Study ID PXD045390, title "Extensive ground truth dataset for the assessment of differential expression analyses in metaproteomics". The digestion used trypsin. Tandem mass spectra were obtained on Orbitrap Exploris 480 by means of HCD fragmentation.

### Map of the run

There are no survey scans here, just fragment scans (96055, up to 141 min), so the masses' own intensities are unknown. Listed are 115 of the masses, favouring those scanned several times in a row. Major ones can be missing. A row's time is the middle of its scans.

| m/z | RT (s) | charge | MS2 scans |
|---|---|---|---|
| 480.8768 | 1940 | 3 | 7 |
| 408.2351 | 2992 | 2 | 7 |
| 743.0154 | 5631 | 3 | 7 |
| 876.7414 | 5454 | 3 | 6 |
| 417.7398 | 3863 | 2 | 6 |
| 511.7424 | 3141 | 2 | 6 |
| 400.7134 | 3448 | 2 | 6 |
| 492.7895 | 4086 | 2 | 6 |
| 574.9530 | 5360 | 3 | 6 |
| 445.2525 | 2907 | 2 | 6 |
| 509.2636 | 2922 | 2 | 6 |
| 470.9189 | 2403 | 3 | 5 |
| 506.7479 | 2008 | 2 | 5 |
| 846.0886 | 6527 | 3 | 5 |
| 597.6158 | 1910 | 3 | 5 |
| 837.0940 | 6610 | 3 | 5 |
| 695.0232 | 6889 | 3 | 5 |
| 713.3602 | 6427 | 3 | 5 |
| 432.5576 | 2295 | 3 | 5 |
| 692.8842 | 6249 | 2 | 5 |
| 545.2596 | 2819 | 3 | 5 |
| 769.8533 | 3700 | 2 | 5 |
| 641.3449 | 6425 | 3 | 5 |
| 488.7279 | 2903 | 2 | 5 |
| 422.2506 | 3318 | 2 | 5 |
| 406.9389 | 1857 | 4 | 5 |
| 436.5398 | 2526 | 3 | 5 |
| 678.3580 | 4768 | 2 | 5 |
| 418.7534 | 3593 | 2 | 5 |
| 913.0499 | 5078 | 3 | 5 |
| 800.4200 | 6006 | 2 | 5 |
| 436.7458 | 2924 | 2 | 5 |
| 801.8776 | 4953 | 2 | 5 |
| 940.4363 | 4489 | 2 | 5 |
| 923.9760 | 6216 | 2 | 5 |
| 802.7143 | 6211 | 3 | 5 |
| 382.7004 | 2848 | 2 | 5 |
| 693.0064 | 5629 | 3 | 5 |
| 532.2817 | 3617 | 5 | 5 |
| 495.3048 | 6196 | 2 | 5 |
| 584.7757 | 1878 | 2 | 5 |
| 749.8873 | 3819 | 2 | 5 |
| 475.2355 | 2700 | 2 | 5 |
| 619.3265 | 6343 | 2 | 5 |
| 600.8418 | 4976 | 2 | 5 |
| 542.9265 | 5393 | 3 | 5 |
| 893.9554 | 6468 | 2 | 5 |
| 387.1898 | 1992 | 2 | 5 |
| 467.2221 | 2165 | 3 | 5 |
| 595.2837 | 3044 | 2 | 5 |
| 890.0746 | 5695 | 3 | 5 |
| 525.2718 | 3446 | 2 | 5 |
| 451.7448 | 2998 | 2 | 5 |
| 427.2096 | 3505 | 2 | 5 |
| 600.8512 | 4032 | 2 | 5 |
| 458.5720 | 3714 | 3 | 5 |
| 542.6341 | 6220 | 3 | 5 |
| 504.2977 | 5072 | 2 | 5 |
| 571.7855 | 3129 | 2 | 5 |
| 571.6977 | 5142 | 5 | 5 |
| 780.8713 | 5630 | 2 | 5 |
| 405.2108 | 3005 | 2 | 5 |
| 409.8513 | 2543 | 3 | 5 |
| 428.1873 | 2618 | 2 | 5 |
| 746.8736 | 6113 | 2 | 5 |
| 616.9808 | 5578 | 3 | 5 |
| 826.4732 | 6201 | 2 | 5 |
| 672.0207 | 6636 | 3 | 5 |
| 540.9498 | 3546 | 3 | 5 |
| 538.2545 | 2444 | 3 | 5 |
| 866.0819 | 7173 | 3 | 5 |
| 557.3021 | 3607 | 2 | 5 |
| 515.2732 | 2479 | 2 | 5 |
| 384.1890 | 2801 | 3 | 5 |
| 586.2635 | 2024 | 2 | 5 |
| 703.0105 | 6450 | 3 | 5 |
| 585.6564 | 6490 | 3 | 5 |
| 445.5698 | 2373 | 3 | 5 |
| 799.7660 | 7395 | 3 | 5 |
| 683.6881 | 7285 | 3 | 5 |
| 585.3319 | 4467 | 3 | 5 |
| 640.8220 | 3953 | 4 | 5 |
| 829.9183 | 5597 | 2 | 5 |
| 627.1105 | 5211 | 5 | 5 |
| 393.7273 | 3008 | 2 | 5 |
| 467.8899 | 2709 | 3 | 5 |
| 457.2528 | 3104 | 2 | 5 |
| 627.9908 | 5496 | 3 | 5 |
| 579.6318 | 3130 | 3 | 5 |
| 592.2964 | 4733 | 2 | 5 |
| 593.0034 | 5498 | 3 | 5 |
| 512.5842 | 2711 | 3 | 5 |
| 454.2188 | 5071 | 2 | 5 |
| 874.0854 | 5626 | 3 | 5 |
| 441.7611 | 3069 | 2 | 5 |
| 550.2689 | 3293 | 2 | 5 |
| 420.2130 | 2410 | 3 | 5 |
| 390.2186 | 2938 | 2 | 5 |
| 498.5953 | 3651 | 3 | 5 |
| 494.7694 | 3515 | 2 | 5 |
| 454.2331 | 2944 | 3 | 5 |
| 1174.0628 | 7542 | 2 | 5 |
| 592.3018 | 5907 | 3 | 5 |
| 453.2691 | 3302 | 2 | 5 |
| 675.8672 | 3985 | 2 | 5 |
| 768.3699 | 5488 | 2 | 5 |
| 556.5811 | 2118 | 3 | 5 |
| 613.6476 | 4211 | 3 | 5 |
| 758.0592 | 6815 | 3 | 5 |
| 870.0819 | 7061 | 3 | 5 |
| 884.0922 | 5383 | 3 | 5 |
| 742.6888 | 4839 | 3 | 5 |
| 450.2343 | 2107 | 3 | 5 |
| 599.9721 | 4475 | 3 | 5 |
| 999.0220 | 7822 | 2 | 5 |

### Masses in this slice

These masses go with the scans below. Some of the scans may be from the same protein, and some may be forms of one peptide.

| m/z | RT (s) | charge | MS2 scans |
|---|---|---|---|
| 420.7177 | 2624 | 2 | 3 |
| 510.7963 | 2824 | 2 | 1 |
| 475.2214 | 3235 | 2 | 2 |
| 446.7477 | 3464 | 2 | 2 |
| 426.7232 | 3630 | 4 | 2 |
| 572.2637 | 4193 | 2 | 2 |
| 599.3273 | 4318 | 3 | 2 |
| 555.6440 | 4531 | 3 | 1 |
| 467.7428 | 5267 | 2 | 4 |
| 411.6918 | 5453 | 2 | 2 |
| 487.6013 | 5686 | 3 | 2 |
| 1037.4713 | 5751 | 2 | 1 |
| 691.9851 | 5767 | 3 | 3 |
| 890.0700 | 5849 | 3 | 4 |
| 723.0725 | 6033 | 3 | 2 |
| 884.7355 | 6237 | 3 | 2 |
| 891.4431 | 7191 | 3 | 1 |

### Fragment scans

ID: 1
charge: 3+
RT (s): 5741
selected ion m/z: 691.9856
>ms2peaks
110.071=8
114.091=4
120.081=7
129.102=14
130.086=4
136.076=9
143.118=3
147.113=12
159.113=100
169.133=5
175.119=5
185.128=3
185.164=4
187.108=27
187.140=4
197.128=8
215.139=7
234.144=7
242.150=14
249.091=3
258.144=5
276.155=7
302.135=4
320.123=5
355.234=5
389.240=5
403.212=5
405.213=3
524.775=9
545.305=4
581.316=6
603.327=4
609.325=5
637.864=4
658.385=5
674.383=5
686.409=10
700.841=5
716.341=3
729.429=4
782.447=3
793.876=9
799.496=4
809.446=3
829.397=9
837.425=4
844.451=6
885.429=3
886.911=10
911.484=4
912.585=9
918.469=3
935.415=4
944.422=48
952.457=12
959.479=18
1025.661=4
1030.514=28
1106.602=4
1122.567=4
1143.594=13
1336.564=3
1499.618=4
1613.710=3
Assignments: {"imm F": 120.081, "y1-H2O+": 129.102, "y1-NH3+": 130.086, "imm Y": 136.076, "y1+": 147.113, "a2+": 159.113, "b2+": 187.108, "y2-H2O+": 258.144, "y2+": 276.155, "b3+": 302.135, "y3+": 389.240, "y5+": 609.325, "y11++": 700.841, "y12++": 793.876, "y13++": 829.397, "y7+": 885.429, "y14++": 886.911, "y15-H2O++": 935.415, "y15++": 944.422}
Best hit: SVDDAWTREEFEGYLEK, 99%
Likely interfering peptide: AAVLADDALDAAIR [z=2] - y1+ 175.119, b3+ 242.150, b4+ 355.234, y5+ 545.305, y6+ 658.385, y7+ 729.429, y8+ 844.451, y9+ 959.479, y10+ 1030.514, y11+ 1143.594

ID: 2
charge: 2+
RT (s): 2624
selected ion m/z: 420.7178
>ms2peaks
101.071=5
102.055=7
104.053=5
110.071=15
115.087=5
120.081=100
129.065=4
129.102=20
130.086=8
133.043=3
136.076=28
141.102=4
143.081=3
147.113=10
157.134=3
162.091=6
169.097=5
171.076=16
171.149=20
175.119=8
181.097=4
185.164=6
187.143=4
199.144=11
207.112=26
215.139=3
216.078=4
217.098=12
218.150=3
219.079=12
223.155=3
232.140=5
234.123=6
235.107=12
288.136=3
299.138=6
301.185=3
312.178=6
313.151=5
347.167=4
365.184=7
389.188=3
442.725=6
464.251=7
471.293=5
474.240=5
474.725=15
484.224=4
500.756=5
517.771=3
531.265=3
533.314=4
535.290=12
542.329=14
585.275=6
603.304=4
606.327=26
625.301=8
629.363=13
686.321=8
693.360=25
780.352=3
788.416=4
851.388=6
Assignments: {"imm M": 104.053, "internal AA-CO": 115.087, "imm F": 120.081, "y1-H2O+": 129.102, "y1-NH3+": 130.086, "internal AA": 143.081, "y1+": 147.113, "a2+": 207.112, "b2-H2O+": 217.098, "y2+": 218.150, "internal M[Oxidation]A": 219.079, "b2+": 235.107, "b3-H2O+": 288.136, "y3-CH4SO+": 301.185, "y3+": 365.184, "internal AAVM[Oxidation]": 389.188, "y4+": 464.251, "y5-CH4SO+": 471.293, "y5+": 535.290, "y6-CH4SO+": 542.329, "y6+": 606.327, "y7-CH4SO+": 629.363, "y7+": 693.360}
Best hit: FSAAVM[Oxidation]AK, 99%
Likely interfering peptide: DMYYTTHDGR [z=3] - y1+ 175.119, y2+ 232.140, y3+ 347.167, y4+ 484.224, y5+ 585.275, y6+ 686.321

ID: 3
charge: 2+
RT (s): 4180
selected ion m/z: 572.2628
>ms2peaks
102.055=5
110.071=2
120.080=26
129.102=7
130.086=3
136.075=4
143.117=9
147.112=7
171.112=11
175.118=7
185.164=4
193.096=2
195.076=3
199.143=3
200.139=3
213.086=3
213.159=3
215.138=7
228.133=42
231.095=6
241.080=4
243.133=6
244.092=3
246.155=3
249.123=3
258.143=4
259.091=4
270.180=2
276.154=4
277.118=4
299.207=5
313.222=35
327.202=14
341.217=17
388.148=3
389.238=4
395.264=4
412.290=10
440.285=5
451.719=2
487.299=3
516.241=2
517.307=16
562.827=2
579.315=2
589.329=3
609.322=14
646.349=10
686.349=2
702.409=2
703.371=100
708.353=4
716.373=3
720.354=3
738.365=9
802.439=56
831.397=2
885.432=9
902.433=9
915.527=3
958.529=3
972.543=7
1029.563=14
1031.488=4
Relative to scan 1, the neutral mass is about 930.42 Da lighter. Shared peaks include scan 1's y1+, y2+, y3+, y5+ and y7+.
Assignments: {"a1+": 102.055, "imm F": 120.080, "y1-H2O+": 129.102, "y1-NH3+": 130.086, "imm Y": 136.075, "y1+": 147.112, "a2+": 231.095, "b2-H2O+": 241.080, "y2-H2O+": 258.143, "b2+": 259.091, "y2+": 276.154, "b3-H2O+": 388.148, "y3+": 389.238, "y5+": 609.322, "y6-H2O+": 720.354, "y6+": 738.365, "y7+": 885.432}
Best hit: EEFEGYLEK, 99%
Likely interfering peptide: LGGLVGEGSVVR [z=2] - b2+ 171.112, y1+ 175.118, b3+ 228.133, b4+ 341.217, b5+ 440.285, y5+ 517.307, y6+ 646.349, y7+ 703.371, y8+ 802.439, y9+ 915.527, y10+ 972.543, y11+ 1029.563

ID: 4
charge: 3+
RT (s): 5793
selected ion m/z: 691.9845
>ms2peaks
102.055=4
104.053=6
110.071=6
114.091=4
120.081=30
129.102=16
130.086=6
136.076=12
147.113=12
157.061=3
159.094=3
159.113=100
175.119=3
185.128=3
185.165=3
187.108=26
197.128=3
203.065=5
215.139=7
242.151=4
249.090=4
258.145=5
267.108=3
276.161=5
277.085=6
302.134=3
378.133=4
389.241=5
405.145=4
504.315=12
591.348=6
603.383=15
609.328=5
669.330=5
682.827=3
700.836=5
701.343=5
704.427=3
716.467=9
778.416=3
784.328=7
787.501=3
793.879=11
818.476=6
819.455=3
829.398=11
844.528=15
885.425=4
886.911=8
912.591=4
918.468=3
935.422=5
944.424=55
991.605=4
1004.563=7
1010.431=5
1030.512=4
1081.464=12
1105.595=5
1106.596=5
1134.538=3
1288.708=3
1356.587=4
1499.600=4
Same precursor as scan 1. Shared peaks include scan 1's y3+, y5+, y7+, y11++, y12++, y13++, y14++ and y15++.
Assignments: {"imm E": 102.055, "imm F": 120.081, "y1-H2O+": 129.102, "y1-NH3+": 130.086, "imm Y": 136.076, "y1+": 147.113, "imm W": 159.094, "a2+": 159.113, "b2+": 187.108, "y2-H2O+": 258.145, "b3+": 302.134, "y3+": 389.241, "y5+": 609.328, "y11++": 700.836, "y11++ isotope": 701.343, "y12++": 793.879, "y13++": 829.398, "y7+": 885.425, "y14++": 886.911, "y15-H2O++": 935.422, "y15++": 944.424}
Best hit: SVDDAWTREEFEGYLEK, 99%
Likely interfering peptide: M[Oxidation]ETWNLTTLTR [z=2] - y1+ 175.119, b2+ 277.085, b3+ 378.133, y5+ 591.348, y6+ 704.427, y7+ 818.476, y9+ 1105.595

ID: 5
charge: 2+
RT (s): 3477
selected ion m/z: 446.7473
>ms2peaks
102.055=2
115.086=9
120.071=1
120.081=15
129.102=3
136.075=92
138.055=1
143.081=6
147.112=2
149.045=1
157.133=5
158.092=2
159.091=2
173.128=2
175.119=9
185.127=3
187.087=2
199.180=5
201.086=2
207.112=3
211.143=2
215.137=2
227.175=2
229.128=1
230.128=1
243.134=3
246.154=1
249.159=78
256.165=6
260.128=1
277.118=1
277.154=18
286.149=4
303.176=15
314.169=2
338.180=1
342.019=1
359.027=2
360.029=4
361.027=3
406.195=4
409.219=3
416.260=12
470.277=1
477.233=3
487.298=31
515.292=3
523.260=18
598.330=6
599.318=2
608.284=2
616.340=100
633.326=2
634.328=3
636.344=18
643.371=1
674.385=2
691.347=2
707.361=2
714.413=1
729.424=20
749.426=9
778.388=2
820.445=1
Assignments: {"imm E": 102.055, "imm Y": 136.075, "internal AI-CO": 157.133, "y1-NH3+": 158.092, "y1+": 175.119, "internal AI": 185.127, "internal EA": 201.086, "internal LE-CO": 215.137, "y2-NH3+": 229.128, "internal LE": 243.134, "y2+": 246.154, "a2+": 249.159, "b2+": 277.154, "y3-NH3+": 286.149, "y3+": 303.176, "internal LEA": 314.169, "b3+": 406.195, "y4+": 416.260, "b4+": 477.233, "y5+": 487.298, "y6-H2O+": 598.330, "y6-NH3+": 599.318, "y6+": 616.340, "y7+": 729.424}
Best hit: YLEAIGAR, 99%

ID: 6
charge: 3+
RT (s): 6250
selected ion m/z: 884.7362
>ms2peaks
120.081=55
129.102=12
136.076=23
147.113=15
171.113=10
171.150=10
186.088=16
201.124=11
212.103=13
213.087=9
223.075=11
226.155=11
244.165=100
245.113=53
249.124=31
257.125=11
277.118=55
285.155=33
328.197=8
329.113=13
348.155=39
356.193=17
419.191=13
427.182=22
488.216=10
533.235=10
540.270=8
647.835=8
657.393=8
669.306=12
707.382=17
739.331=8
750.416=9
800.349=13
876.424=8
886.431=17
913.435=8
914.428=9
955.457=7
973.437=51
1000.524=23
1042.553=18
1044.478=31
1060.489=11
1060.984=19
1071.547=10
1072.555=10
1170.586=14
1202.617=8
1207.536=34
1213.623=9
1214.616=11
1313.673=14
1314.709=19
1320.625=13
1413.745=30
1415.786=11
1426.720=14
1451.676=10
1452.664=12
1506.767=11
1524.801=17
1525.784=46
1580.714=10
Assignments: {"imm F": 120.081, "y1-H2O+": 129.102, "imm Y": 136.076, "y1+": 147.113, "a2+": 249.124, "internal AAN": 257.125, "b2+": 277.118, "b3+": 348.155, "b4+": 419.191, "internal PDVD": 427.182, "b5+": 533.235, "internal PDVDI": 540.270, "internal PDVDIE": 669.306, "y6+": 739.331, "y8+": 973.437, "y9+": 1044.478, "y18++": 1060.489, "y18++ isotope": 1060.984, "y10+": 1207.536, "y11+": 1320.625, "y12+": 1451.676, "y13+": 1580.714}
Best hit: FEAANPDVDIEMIYAPHDAYNEK, 99%

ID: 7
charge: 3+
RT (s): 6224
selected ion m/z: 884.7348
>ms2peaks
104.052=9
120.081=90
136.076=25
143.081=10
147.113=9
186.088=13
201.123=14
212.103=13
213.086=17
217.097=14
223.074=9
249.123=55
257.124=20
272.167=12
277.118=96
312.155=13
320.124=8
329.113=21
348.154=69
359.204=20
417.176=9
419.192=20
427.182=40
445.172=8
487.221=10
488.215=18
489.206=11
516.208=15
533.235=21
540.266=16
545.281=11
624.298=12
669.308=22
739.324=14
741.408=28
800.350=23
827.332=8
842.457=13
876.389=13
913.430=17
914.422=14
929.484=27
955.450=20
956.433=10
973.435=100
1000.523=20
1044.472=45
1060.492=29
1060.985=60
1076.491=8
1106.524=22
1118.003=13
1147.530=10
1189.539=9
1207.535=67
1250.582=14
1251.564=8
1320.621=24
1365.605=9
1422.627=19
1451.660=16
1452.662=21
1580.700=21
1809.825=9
Same precursor as scan 6 and at about the same time. Shared peaks include that scan's y6+, y8+, y9+, y10+, y11+, y12+, y13+ and y18++.
Assignments: {"imm M": 104.052, "imm F": 120.081, "imm Y": 136.076, "internal AA": 143.081, "y1+": 147.113, "internal AN": 186.088, "internal NP": 212.103, "internal PD": 213.086, "a2+": 249.123, "internal AAN": 257.124, "b2+": 277.118, "internal PDV": 312.155, "b3+": 348.154, "b4+": 419.192, "internal PDVD": 427.182, "y8++": 487.221, "b5-NH3+": 516.208, "b5+": 533.235, "internal PDVDI": 540.266, "y5+": 624.298, "internal PDVDIE": 669.308, "y6+": 739.324, "y7+": 876.389, "y8+": 973.435, "y9+": 1044.472, "y18++": 1060.492, "y18++ isotope": 1060.985, "y10+": 1207.535, "y11+": 1320.621, "y12+": 1451.660, "y12+ isotope": 1452.662, "y13+": 1580.700}
Best hit: FEAANPDVDIEMIYAPHDAYNEK, 99%

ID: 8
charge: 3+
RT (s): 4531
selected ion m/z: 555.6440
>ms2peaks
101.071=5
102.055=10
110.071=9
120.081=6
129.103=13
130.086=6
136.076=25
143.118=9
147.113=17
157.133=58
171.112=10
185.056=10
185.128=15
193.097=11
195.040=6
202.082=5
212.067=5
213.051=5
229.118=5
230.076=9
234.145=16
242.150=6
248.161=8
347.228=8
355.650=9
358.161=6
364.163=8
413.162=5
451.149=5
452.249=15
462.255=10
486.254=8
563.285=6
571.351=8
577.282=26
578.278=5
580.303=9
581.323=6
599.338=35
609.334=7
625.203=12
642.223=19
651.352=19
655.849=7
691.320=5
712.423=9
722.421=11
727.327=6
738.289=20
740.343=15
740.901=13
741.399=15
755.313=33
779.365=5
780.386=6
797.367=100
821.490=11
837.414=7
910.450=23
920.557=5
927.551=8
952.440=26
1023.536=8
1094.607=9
Assignments: {"y1-H2O+": 129.103, "y1-NH3+": 130.086, "imm Y": 136.076, "y1+": 147.113, "a2+": 157.133, "b2+": 185.128, "b3+": 242.150, "y5+": 609.334, "y12++": 655.849, "y6+": 722.421, "y14++": 740.901, "y14++ isotope": 741.399, "y7+": 821.490, "y8+": 920.557, "y10+": 1094.607}
Best hit: AIGLTDSSVVLYGNKK, 99%

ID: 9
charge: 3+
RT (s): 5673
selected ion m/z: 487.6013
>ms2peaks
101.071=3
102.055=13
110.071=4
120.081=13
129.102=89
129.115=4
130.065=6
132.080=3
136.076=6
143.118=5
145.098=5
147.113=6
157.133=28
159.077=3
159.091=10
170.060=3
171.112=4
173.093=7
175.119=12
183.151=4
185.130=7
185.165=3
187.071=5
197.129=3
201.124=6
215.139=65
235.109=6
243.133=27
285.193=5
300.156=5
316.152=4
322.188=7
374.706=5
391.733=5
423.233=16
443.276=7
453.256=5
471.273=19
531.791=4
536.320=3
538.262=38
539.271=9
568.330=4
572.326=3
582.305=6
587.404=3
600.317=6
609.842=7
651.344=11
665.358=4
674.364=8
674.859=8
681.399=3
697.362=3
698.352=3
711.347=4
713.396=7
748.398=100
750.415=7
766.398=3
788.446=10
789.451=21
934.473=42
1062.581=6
Assignments: {"imm E": 102.055, "imm F": 120.081, "imm R": 129.115, "internal EG-CO": 159.077, "imm W": 159.091, "y1+": 175.119, "internal EG": 187.071, "a2+": 215.139, "b2+": 243.133, "internal GVK": 285.193, "b3+": 300.156, "y2+": 322.188, "y6++": 374.706, "y3+": 423.233, "internal GVKW": 471.273, "y8++": 531.791, "y4+": 538.262, "y9-H2O++": 572.326, "y10++": 609.842, "y5+": 651.344, "y11-H2O++": 665.358, "y11++": 674.364, "y11++ isotope": 674.859, "b6+": 713.396, "y6+": 748.398, "y7+": 934.473, "y8+": 1062.581}
Best hit: LEGVKWPIDTFR, 99%

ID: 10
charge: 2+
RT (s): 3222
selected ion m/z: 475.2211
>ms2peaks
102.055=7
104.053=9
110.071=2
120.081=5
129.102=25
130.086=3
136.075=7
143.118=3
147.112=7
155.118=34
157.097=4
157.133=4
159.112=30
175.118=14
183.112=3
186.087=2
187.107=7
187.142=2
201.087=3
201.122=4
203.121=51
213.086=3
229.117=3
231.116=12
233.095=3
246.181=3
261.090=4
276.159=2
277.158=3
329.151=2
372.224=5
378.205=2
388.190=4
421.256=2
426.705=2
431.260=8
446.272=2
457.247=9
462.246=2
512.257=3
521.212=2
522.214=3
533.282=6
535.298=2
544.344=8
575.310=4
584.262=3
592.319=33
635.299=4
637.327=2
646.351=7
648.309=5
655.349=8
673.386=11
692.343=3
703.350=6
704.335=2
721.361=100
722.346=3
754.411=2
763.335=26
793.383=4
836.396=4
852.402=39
Assignments: {"a2+": 159.112, "y1+": 175.118, "b2+": 187.107, "y3+": 462.246, "y4+": 533.282, "y5+": 648.309, "y6+": 763.335}
Best hit: SVDDAWTR, 98%

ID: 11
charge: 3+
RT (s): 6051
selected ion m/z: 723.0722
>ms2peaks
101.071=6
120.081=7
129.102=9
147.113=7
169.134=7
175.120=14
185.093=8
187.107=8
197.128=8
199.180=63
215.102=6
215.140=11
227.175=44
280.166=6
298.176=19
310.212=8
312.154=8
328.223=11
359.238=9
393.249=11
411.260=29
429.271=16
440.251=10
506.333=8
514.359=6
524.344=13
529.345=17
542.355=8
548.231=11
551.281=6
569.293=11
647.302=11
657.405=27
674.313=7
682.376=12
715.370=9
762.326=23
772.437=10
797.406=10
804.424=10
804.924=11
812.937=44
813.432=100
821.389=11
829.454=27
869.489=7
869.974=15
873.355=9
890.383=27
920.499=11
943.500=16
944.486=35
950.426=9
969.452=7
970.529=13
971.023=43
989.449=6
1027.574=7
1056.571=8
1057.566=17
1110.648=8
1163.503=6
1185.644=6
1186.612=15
Assignments: -
Best hit: no confident match

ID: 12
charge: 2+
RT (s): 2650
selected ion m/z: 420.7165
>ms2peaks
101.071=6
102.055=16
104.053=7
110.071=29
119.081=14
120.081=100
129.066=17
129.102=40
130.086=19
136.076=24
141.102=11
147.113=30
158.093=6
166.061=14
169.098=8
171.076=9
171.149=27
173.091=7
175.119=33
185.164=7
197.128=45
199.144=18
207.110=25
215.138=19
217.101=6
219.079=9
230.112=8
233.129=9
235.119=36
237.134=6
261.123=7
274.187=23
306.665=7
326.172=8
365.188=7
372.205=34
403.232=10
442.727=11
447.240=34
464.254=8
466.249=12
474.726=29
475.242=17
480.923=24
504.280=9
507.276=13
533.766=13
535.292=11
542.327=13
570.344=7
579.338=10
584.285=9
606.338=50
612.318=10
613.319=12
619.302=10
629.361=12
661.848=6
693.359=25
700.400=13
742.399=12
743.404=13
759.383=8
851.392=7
Same precursor as scan 2 and at about the same time. Recurring here: that scan's y1+, y3+, y4+, y5+, y6+ and y7+.
Assignments: {"imm M": 104.053, "imm F": 120.081, "y1-H2O+": 129.102, "y1-NH3+": 130.086, "y1+": 147.113, "a2+": 207.110, "b2-H2O+": 217.101, "internal SAA": 230.112, "y3+": 365.188, "y4+": 464.254, "y5+": 535.292, "y6-CH4SO+": 542.327, "y6+": 606.338, "y7-CH4SO+": 629.361, "y7+": 693.359}
Best hit: FSAAVM[Oxidation]AK, 99%

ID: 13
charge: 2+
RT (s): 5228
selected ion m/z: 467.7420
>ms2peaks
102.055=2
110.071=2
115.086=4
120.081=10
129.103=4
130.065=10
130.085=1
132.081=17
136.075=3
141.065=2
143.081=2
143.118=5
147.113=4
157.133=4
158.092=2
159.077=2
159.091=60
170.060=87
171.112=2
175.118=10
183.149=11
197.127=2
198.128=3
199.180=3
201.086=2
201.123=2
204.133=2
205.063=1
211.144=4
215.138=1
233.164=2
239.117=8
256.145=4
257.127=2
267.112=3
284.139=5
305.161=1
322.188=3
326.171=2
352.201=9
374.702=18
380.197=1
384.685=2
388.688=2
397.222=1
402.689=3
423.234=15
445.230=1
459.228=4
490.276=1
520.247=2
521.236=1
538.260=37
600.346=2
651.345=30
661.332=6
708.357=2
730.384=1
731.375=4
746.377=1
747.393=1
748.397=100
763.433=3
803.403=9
Against scan 9, this peptide measures about 526.31 Da lighter. Recurring here: that scan's y1+, y2+, y3+, y4+, y5+, y6+ and y6++.
Assignments: {"imm F": 120.081, "y1-NH3+": 158.092, "imm W": 159.091, "y1+": 175.118, "internal PI-CO": 183.149, "internal PI": 211.144, "a2+": 256.145, "b2+": 284.139, "y2-NH3+": 305.161, "y2+": 322.188, "internal PID": 326.171, "y6++": 374.702, "b3+": 397.222, "y3+": 423.234, "p-NH3++": 459.228, "y4-H2O+": 520.247, "y4-NH3+": 521.236, "y4+": 538.260, "y5+": 651.345, "y6-H2O+": 730.384, "y6-NH3+": 731.375, "y6+": 748.397}
Best hit: WPIDTFR, 99%

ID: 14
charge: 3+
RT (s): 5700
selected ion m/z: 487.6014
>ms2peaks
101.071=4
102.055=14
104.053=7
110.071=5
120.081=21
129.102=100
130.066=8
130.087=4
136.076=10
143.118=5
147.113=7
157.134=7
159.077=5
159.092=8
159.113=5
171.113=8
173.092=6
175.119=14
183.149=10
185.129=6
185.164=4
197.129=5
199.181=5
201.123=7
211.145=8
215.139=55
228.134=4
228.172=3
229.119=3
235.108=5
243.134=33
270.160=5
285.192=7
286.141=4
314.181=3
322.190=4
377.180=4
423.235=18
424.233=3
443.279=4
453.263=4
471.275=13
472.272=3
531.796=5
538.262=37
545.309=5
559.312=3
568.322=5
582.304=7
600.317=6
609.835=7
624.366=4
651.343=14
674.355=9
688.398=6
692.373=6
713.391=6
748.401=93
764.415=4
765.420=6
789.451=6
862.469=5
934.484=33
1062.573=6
The same precursor as scan 9 and at about the same time. The peaks in common include that scan's y4+, y5+, y6+, y7+, y8+, y8++, y10++ and y11++.
Assignments: {"imm E": 102.055, "imm F": 120.081, "imm W": 159.092, "y1+": 175.119, "internal PI-CO": 183.149, "internal ID-CO": 201.123, "internal PI": 211.145, "a2+": 215.139, "internal VK": 228.172, "internal ID": 229.119, "b2+": 243.134, "internal GVK": 285.192, "internal EGV": 286.141, "y2+": 322.190, "y3+": 423.235, "b8-H2O++": 453.263, "internal GVKW": 471.275, "y8++": 531.796, "y4+": 538.262, "y10++": 609.835, "y5+": 651.343, "y11++": 674.355, "b6+": 713.391, "y6+": 748.401, "y7+": 934.484, "y8+": 1062.573}
Best hit: LEGVKWPIDTFR, 99%

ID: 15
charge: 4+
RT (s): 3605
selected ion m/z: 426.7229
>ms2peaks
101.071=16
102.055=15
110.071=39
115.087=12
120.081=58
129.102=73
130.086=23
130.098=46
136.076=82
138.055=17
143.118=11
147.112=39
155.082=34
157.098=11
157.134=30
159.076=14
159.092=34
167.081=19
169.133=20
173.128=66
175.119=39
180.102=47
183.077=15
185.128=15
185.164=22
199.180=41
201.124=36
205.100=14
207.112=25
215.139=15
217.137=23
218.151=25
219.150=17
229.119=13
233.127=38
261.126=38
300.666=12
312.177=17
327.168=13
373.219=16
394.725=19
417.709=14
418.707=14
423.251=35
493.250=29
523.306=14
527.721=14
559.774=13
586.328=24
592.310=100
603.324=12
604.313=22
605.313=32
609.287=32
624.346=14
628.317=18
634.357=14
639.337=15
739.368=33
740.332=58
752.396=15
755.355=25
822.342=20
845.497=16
Assignments: {"imm Q": 101.071, "imm H": 110.071, "y1-H2O+": 129.102, "y1-NH3+": 130.086, "y1+": 147.112, "imm W": 159.092, "a2+": 173.128, "b2+": 201.124, "b9-H2O++": 493.250, "b10++": 559.774, "y5+": 586.328}
Best hit: TVIHVMHQGDPGWVK, 60%; none of these, 40%

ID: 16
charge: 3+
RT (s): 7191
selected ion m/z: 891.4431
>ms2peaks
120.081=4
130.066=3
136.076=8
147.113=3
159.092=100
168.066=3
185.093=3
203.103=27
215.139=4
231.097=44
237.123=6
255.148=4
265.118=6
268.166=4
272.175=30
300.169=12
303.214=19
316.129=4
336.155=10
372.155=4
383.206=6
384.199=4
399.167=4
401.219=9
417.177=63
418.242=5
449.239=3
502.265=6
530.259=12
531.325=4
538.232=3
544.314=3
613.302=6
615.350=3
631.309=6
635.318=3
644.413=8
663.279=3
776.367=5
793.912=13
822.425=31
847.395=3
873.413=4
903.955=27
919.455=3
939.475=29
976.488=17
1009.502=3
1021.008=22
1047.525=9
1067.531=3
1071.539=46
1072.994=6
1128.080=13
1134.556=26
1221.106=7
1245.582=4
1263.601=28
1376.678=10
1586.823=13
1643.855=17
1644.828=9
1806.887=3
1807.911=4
Assignments: {"imm Y": 136.076, "y1+": 147.113, "imm W": 159.092, "a2+": 203.103, "internal IT": 215.139, "b2+": 231.097, "internal TY-CO": 237.123, "internal TY": 265.118, "internal GPL": 268.166, "internal WI-CO": 272.175, "internal WI": 300.169, "y2+": 303.214, "internal EW": 316.129, "internal TYA": 336.155, "b3-H2O+": 399.167, "y3-NH3+": 401.219, "b3+": 417.177, "y3+": 418.242, "internal ITYA": 449.239, "a4+": 502.265, "b4+": 530.259, "y4+": 531.325, "b5-H2O+": 613.302, "b5+": 631.309, "y5+": 644.413, "b6-H2O+": 776.367, "y14++": 793.912, "y15++": 822.425, "b7-H2O+": 847.395, "y16++": 903.955, "y17++": 939.475, "y8+": 976.488, "y18++": 1021.008, "y9+": 1047.525, "y19++": 1071.539, "y20++": 1128.080, "y10+": 1134.556, "y21++": 1221.106, "y11-H2O+": 1245.582, "y11+": 1263.601, "y12+": 1376.678, "y14+": 1586.823, "y15+": 1643.855, "y16+": 1806.887}
Best hit: TEWITYAYGPLLESAGC[Carbamidomethyl]DLIDRK as its M+1 isotope, 99%

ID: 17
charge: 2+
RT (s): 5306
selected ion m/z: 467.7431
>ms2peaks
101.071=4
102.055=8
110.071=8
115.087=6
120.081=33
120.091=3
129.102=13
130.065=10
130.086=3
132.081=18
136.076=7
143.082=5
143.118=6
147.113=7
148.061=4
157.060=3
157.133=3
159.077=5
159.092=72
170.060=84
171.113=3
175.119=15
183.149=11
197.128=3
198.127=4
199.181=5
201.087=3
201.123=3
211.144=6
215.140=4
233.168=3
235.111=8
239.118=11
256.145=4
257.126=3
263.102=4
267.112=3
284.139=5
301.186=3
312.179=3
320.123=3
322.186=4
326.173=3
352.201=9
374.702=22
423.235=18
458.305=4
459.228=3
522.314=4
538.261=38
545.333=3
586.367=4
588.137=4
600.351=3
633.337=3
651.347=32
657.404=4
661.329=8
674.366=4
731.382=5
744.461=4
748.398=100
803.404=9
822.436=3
Same precursor as scan 13. Recurring here: that scan's b2+, y1+, y2+, y3+, y4+, y5+, y6+ and y6++.
Assignments: {"imm F": 120.081, "imm W": 159.092, "y1+": 175.119, "internal PI-CO": 183.149, "internal PI": 211.144, "a2+": 256.145, "b2+": 284.139, "y2+": 322.186, "y5++": 326.173, "y6++": 374.702, "y3+": 423.235, "p-NH3++": 459.228, "y4+": 538.261, "y5-H2O+": 633.337, "y5+": 651.347, "y6+": 748.398}
Best hit: WPIDTFR, 99%

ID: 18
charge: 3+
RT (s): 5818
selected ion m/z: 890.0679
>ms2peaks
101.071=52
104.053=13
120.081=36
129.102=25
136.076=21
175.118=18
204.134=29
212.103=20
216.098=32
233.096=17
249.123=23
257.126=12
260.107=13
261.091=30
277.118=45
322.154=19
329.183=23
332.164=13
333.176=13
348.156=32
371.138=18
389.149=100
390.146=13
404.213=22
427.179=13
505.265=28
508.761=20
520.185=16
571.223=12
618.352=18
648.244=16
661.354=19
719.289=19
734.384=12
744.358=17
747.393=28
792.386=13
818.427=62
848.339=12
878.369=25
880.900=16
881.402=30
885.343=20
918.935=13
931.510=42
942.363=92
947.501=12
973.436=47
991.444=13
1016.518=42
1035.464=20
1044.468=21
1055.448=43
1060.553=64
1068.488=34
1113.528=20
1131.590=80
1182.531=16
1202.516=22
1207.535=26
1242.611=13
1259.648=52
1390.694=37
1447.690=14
Compared with scan 6, this peptide measures about 16.00 Da heavier. Shared peaks include scan 6's b2+, b3+, y8+, y9+ and y10+. Moved by the same mass, divided by the ion's charge: that scan's y18++ to 1068.488.
Assignments: {"imm M": 104.053, "imm F": 120.081, "y1-H2O+": 129.102, "imm Y": 136.076, "a2+": 249.123, "b2+": 277.118, "b3+": 348.156, "y8+": 973.436, "y9+": 1044.468, "y18++": 1068.488, "y10+": 1207.535}
Best hit: FEAANPDVDIEM[Oxidation]IYAPHDAYNEK, 90%
Likely interfering peptide: MEQMQAEIAELTAEGK [z=2] - y2+ 204.134, b2+ 261.091, y3+ 333.176, b3+ 389.149, y4+ 404.213, y5+ 505.265, b4+ 520.185, b5+ 648.244, b6+ 719.289, y7+ 747.393, y8+ 818.427, y9+ 931.510, y10+ 1060.553, y11+ 1131.590, y12+ 1259.648, y13+ 1390.694

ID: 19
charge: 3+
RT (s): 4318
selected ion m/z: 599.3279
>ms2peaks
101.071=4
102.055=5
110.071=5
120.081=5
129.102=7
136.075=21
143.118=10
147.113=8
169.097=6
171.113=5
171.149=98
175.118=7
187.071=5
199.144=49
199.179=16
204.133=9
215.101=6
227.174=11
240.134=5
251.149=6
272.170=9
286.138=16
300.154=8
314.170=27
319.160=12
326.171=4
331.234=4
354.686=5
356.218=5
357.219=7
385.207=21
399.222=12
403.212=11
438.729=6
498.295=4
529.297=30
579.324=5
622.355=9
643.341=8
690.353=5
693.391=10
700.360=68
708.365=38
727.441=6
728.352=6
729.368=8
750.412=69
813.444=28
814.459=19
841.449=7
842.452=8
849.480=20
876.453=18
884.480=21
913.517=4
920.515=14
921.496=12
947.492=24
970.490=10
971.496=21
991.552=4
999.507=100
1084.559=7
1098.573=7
Assignments: -
Best hit: no peptide assigned

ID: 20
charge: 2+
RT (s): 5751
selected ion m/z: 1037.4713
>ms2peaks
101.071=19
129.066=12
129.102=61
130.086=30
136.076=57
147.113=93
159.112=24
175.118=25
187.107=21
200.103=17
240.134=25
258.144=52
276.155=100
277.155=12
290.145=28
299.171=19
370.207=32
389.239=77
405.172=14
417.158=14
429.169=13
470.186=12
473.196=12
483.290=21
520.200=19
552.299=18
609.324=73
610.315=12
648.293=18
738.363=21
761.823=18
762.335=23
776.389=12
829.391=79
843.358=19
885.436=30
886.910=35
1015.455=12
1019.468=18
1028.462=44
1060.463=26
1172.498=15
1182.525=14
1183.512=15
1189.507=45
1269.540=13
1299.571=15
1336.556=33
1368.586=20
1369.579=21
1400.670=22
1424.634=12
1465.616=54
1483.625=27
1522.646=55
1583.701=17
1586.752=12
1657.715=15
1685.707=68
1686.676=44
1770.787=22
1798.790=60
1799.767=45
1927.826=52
The same neutral mass as scan 4, in a different charge state. Shared peaks include that scan's b2+, y1+, y3+, y5+, y7+, y13++ and y14++.
Assignments: {"y1-H2O+": 129.102, "y1-NH3+": 130.086, "imm Y": 136.076, "y1+": 147.113, "a2+": 159.112, "b2+": 187.107, "y2-H2O+": 258.144, "y2+": 276.155, "internal YL": 277.155, "y3+": 389.239, "b4+": 417.158, "b5-H2O+": 470.186, "y4+": 552.299, "y5+": 609.324, "y6+": 738.363, "b13++": 761.823, "y13++": 829.391, "b14++": 843.358, "y7+": 885.436, "y14++": 886.910, "p-H2O++": 1028.462, "b9+": 1060.463, "b10-NH3+": 1172.498, "b10+": 1189.507, "y11+": 1400.670, "b12+": 1465.616, "b13+": 1522.646, "y12+": 1586.752, "a14+": 1657.715, "b14+": 1685.707, "a15+": 1770.787, "b15+": 1798.790, "b16+": 1927.826}
Best hit: SVDDAWTREEFEGYLEK, 99%
Likely interfering peptide: LGQAIYEAQQAEGGAAGDASAESGDNVVDADYEEIKDDDR [z=4] - y1+ 175.118, y2+ 290.145, b3+ 299.171, b4+ 370.207, y3+ 405.172, b5+ 483.290, y4+ 520.200, y5+ 648.293, y8+ 1019.468, y9+ 1182.525, y11+ 1368.586, y12+ 1483.625

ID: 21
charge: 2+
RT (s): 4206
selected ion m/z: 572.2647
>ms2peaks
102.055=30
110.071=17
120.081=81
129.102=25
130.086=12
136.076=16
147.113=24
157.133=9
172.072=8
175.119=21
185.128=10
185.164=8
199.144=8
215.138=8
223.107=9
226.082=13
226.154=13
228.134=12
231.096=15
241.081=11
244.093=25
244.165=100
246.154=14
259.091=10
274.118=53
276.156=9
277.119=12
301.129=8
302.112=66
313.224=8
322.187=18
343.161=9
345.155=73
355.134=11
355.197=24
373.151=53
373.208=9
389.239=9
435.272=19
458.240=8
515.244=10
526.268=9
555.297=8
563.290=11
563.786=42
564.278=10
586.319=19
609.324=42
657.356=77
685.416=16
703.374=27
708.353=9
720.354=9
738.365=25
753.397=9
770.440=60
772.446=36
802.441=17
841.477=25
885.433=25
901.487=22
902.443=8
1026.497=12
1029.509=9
Same precursor as scan 3 and at about the same time. Recurring here: scan 3's b2+, y1+, y2+, y3+, y5+, y6+ and y7+.
Assignments: {"a1+": 102.055, "imm F": 120.081, "y1-H2O+": 129.102, "y1-NH3+": 130.086, "imm Y": 136.076, "y1+": 147.113, "a2+": 231.096, "b2-H2O+": 241.081, "b2+": 259.091, "y2+": 276.156, "y3+": 389.239, "y5+": 609.324, "y6-H2O+": 720.354, "y6+": 738.365, "y7+": 885.433}
Best hit: EEFEGYLEK, 99%

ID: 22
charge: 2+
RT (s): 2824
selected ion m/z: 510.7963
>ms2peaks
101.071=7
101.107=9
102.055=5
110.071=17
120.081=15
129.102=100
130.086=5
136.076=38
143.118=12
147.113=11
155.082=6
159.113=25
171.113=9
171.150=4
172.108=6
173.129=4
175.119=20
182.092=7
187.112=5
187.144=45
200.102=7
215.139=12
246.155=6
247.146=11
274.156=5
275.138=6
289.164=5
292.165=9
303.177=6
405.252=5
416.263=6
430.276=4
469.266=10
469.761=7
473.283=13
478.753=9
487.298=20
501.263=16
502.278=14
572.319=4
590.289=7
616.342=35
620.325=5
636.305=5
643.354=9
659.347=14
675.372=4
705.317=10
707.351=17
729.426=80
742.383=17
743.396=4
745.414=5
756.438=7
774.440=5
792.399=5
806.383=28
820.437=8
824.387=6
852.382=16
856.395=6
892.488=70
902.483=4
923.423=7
Relative to scan 5, this peptide measures about 128.10 Da heavier. Recurring here: scan 5's y1+, y2+, y3+, y4+, y5+, y6+ and y7+. Shifted by that mass: that scan's b2+ to 405.252 (b3+ here).
Assignments: {"a1+": 101.107, "imm E": 102.055, "imm Y": 136.076, "y1+": 175.119, "y2+": 246.155, "b2-H2O+": 274.156, "b2-NH3+": 275.138, "b2+": 292.165, "y3+": 303.177, "b3+": 405.252, "y4+": 416.263, "y5+": 487.298, "p-NH3++": 502.278, "y6+": 616.342, "y7+": 729.426, "y8+": 892.488}
Best hit: KYLEAIGAR, 99%
Likely interfering peptide: VAFDAESQR [z=2] - b2+ 171.113, y5+ 590.289, y6+ 705.317, y7+ 852.382, y8+ 923.423

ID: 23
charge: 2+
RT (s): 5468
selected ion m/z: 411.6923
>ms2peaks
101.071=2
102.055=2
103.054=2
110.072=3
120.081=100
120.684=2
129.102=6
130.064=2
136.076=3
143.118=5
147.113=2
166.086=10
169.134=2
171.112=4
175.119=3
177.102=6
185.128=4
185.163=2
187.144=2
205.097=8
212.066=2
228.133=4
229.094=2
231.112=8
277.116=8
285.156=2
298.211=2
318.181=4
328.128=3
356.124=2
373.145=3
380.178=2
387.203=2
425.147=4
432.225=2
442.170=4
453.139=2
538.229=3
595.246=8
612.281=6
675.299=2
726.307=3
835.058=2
Assignments: -
Best hit: unidentified

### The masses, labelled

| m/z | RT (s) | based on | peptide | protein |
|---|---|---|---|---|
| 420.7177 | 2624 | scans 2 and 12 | FSAAVM[Oxidation]AK | Substrate-binding component of ABC transporter (Q1M3Q9) |
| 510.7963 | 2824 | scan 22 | KYLEAIGAR | Substrate-binding component of ABC transporter (Q1M3Q9) |
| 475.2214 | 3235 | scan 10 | SVDDAWTR | Substrate-binding component of ABC transporter (Q1M3Q9) |
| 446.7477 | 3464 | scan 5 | YLEAIGAR | Substrate-binding component of ABC transporter (Q1M3Q9) |
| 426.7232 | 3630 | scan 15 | TVIHVMHQGDPGWVK (uncertain) | Substrate-binding component of ABC transporter (Q1M3Q9), if the peptide is right |
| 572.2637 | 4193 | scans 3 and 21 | EEFEGYLEK | Substrate-binding component of ABC transporter (Q1M3Q9) |
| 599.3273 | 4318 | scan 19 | unknown | - |
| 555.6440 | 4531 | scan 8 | AIGLTDSSVVLYGNKK | Substrate-binding component of ABC transporter (Q1M3Q9) |
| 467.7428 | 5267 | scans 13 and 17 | WPIDTFR | Substrate-binding component of ABC transporter (Q1M3Q9) |
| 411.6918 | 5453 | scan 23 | unknown | - |
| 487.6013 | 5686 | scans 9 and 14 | LEGVKWPIDTFR | Substrate-binding component of ABC transporter (Q1M3Q9) |
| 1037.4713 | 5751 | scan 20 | SVDDAWTREEFEGYLEK | Substrate-binding component of ABC transporter (Q1M3Q9) |
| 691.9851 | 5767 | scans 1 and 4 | SVDDAWTREEFEGYLEK | Substrate-binding component of ABC transporter (Q1M3Q9) |
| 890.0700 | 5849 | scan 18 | FEAANPDVDIEM[Oxidation]IYAPHDAYNEK | Substrate-binding component of ABC transporter (Q1M3Q9) |
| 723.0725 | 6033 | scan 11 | unknown | - |
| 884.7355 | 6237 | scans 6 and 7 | FEAANPDVDIEMIYAPHDAYNEK | Substrate-binding component of ABC transporter (Q1M3Q9) |
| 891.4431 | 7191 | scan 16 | TEWITYAYGPLLESAGC[Carbamidomethyl]DLIDRK as its M+1 isotope | Substrate-binding component of ABC transporter (Q1M3Q9) |

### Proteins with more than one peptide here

- Scans 1, 2, 3, 4, 5, 6, 7, 8, 9, 10, 12, 13, 14, 16, 17, 18, 20, 21 and 22: 11 peptides of Substrate-binding component of ABC transporter (pRL120556, Q1M3Q9, Rhizobium johnstonii). These scans cover residues 49-79, 134-157, 161-177, 181-192 and 198-220 of its 430 residues. Scan 15 may belong here too.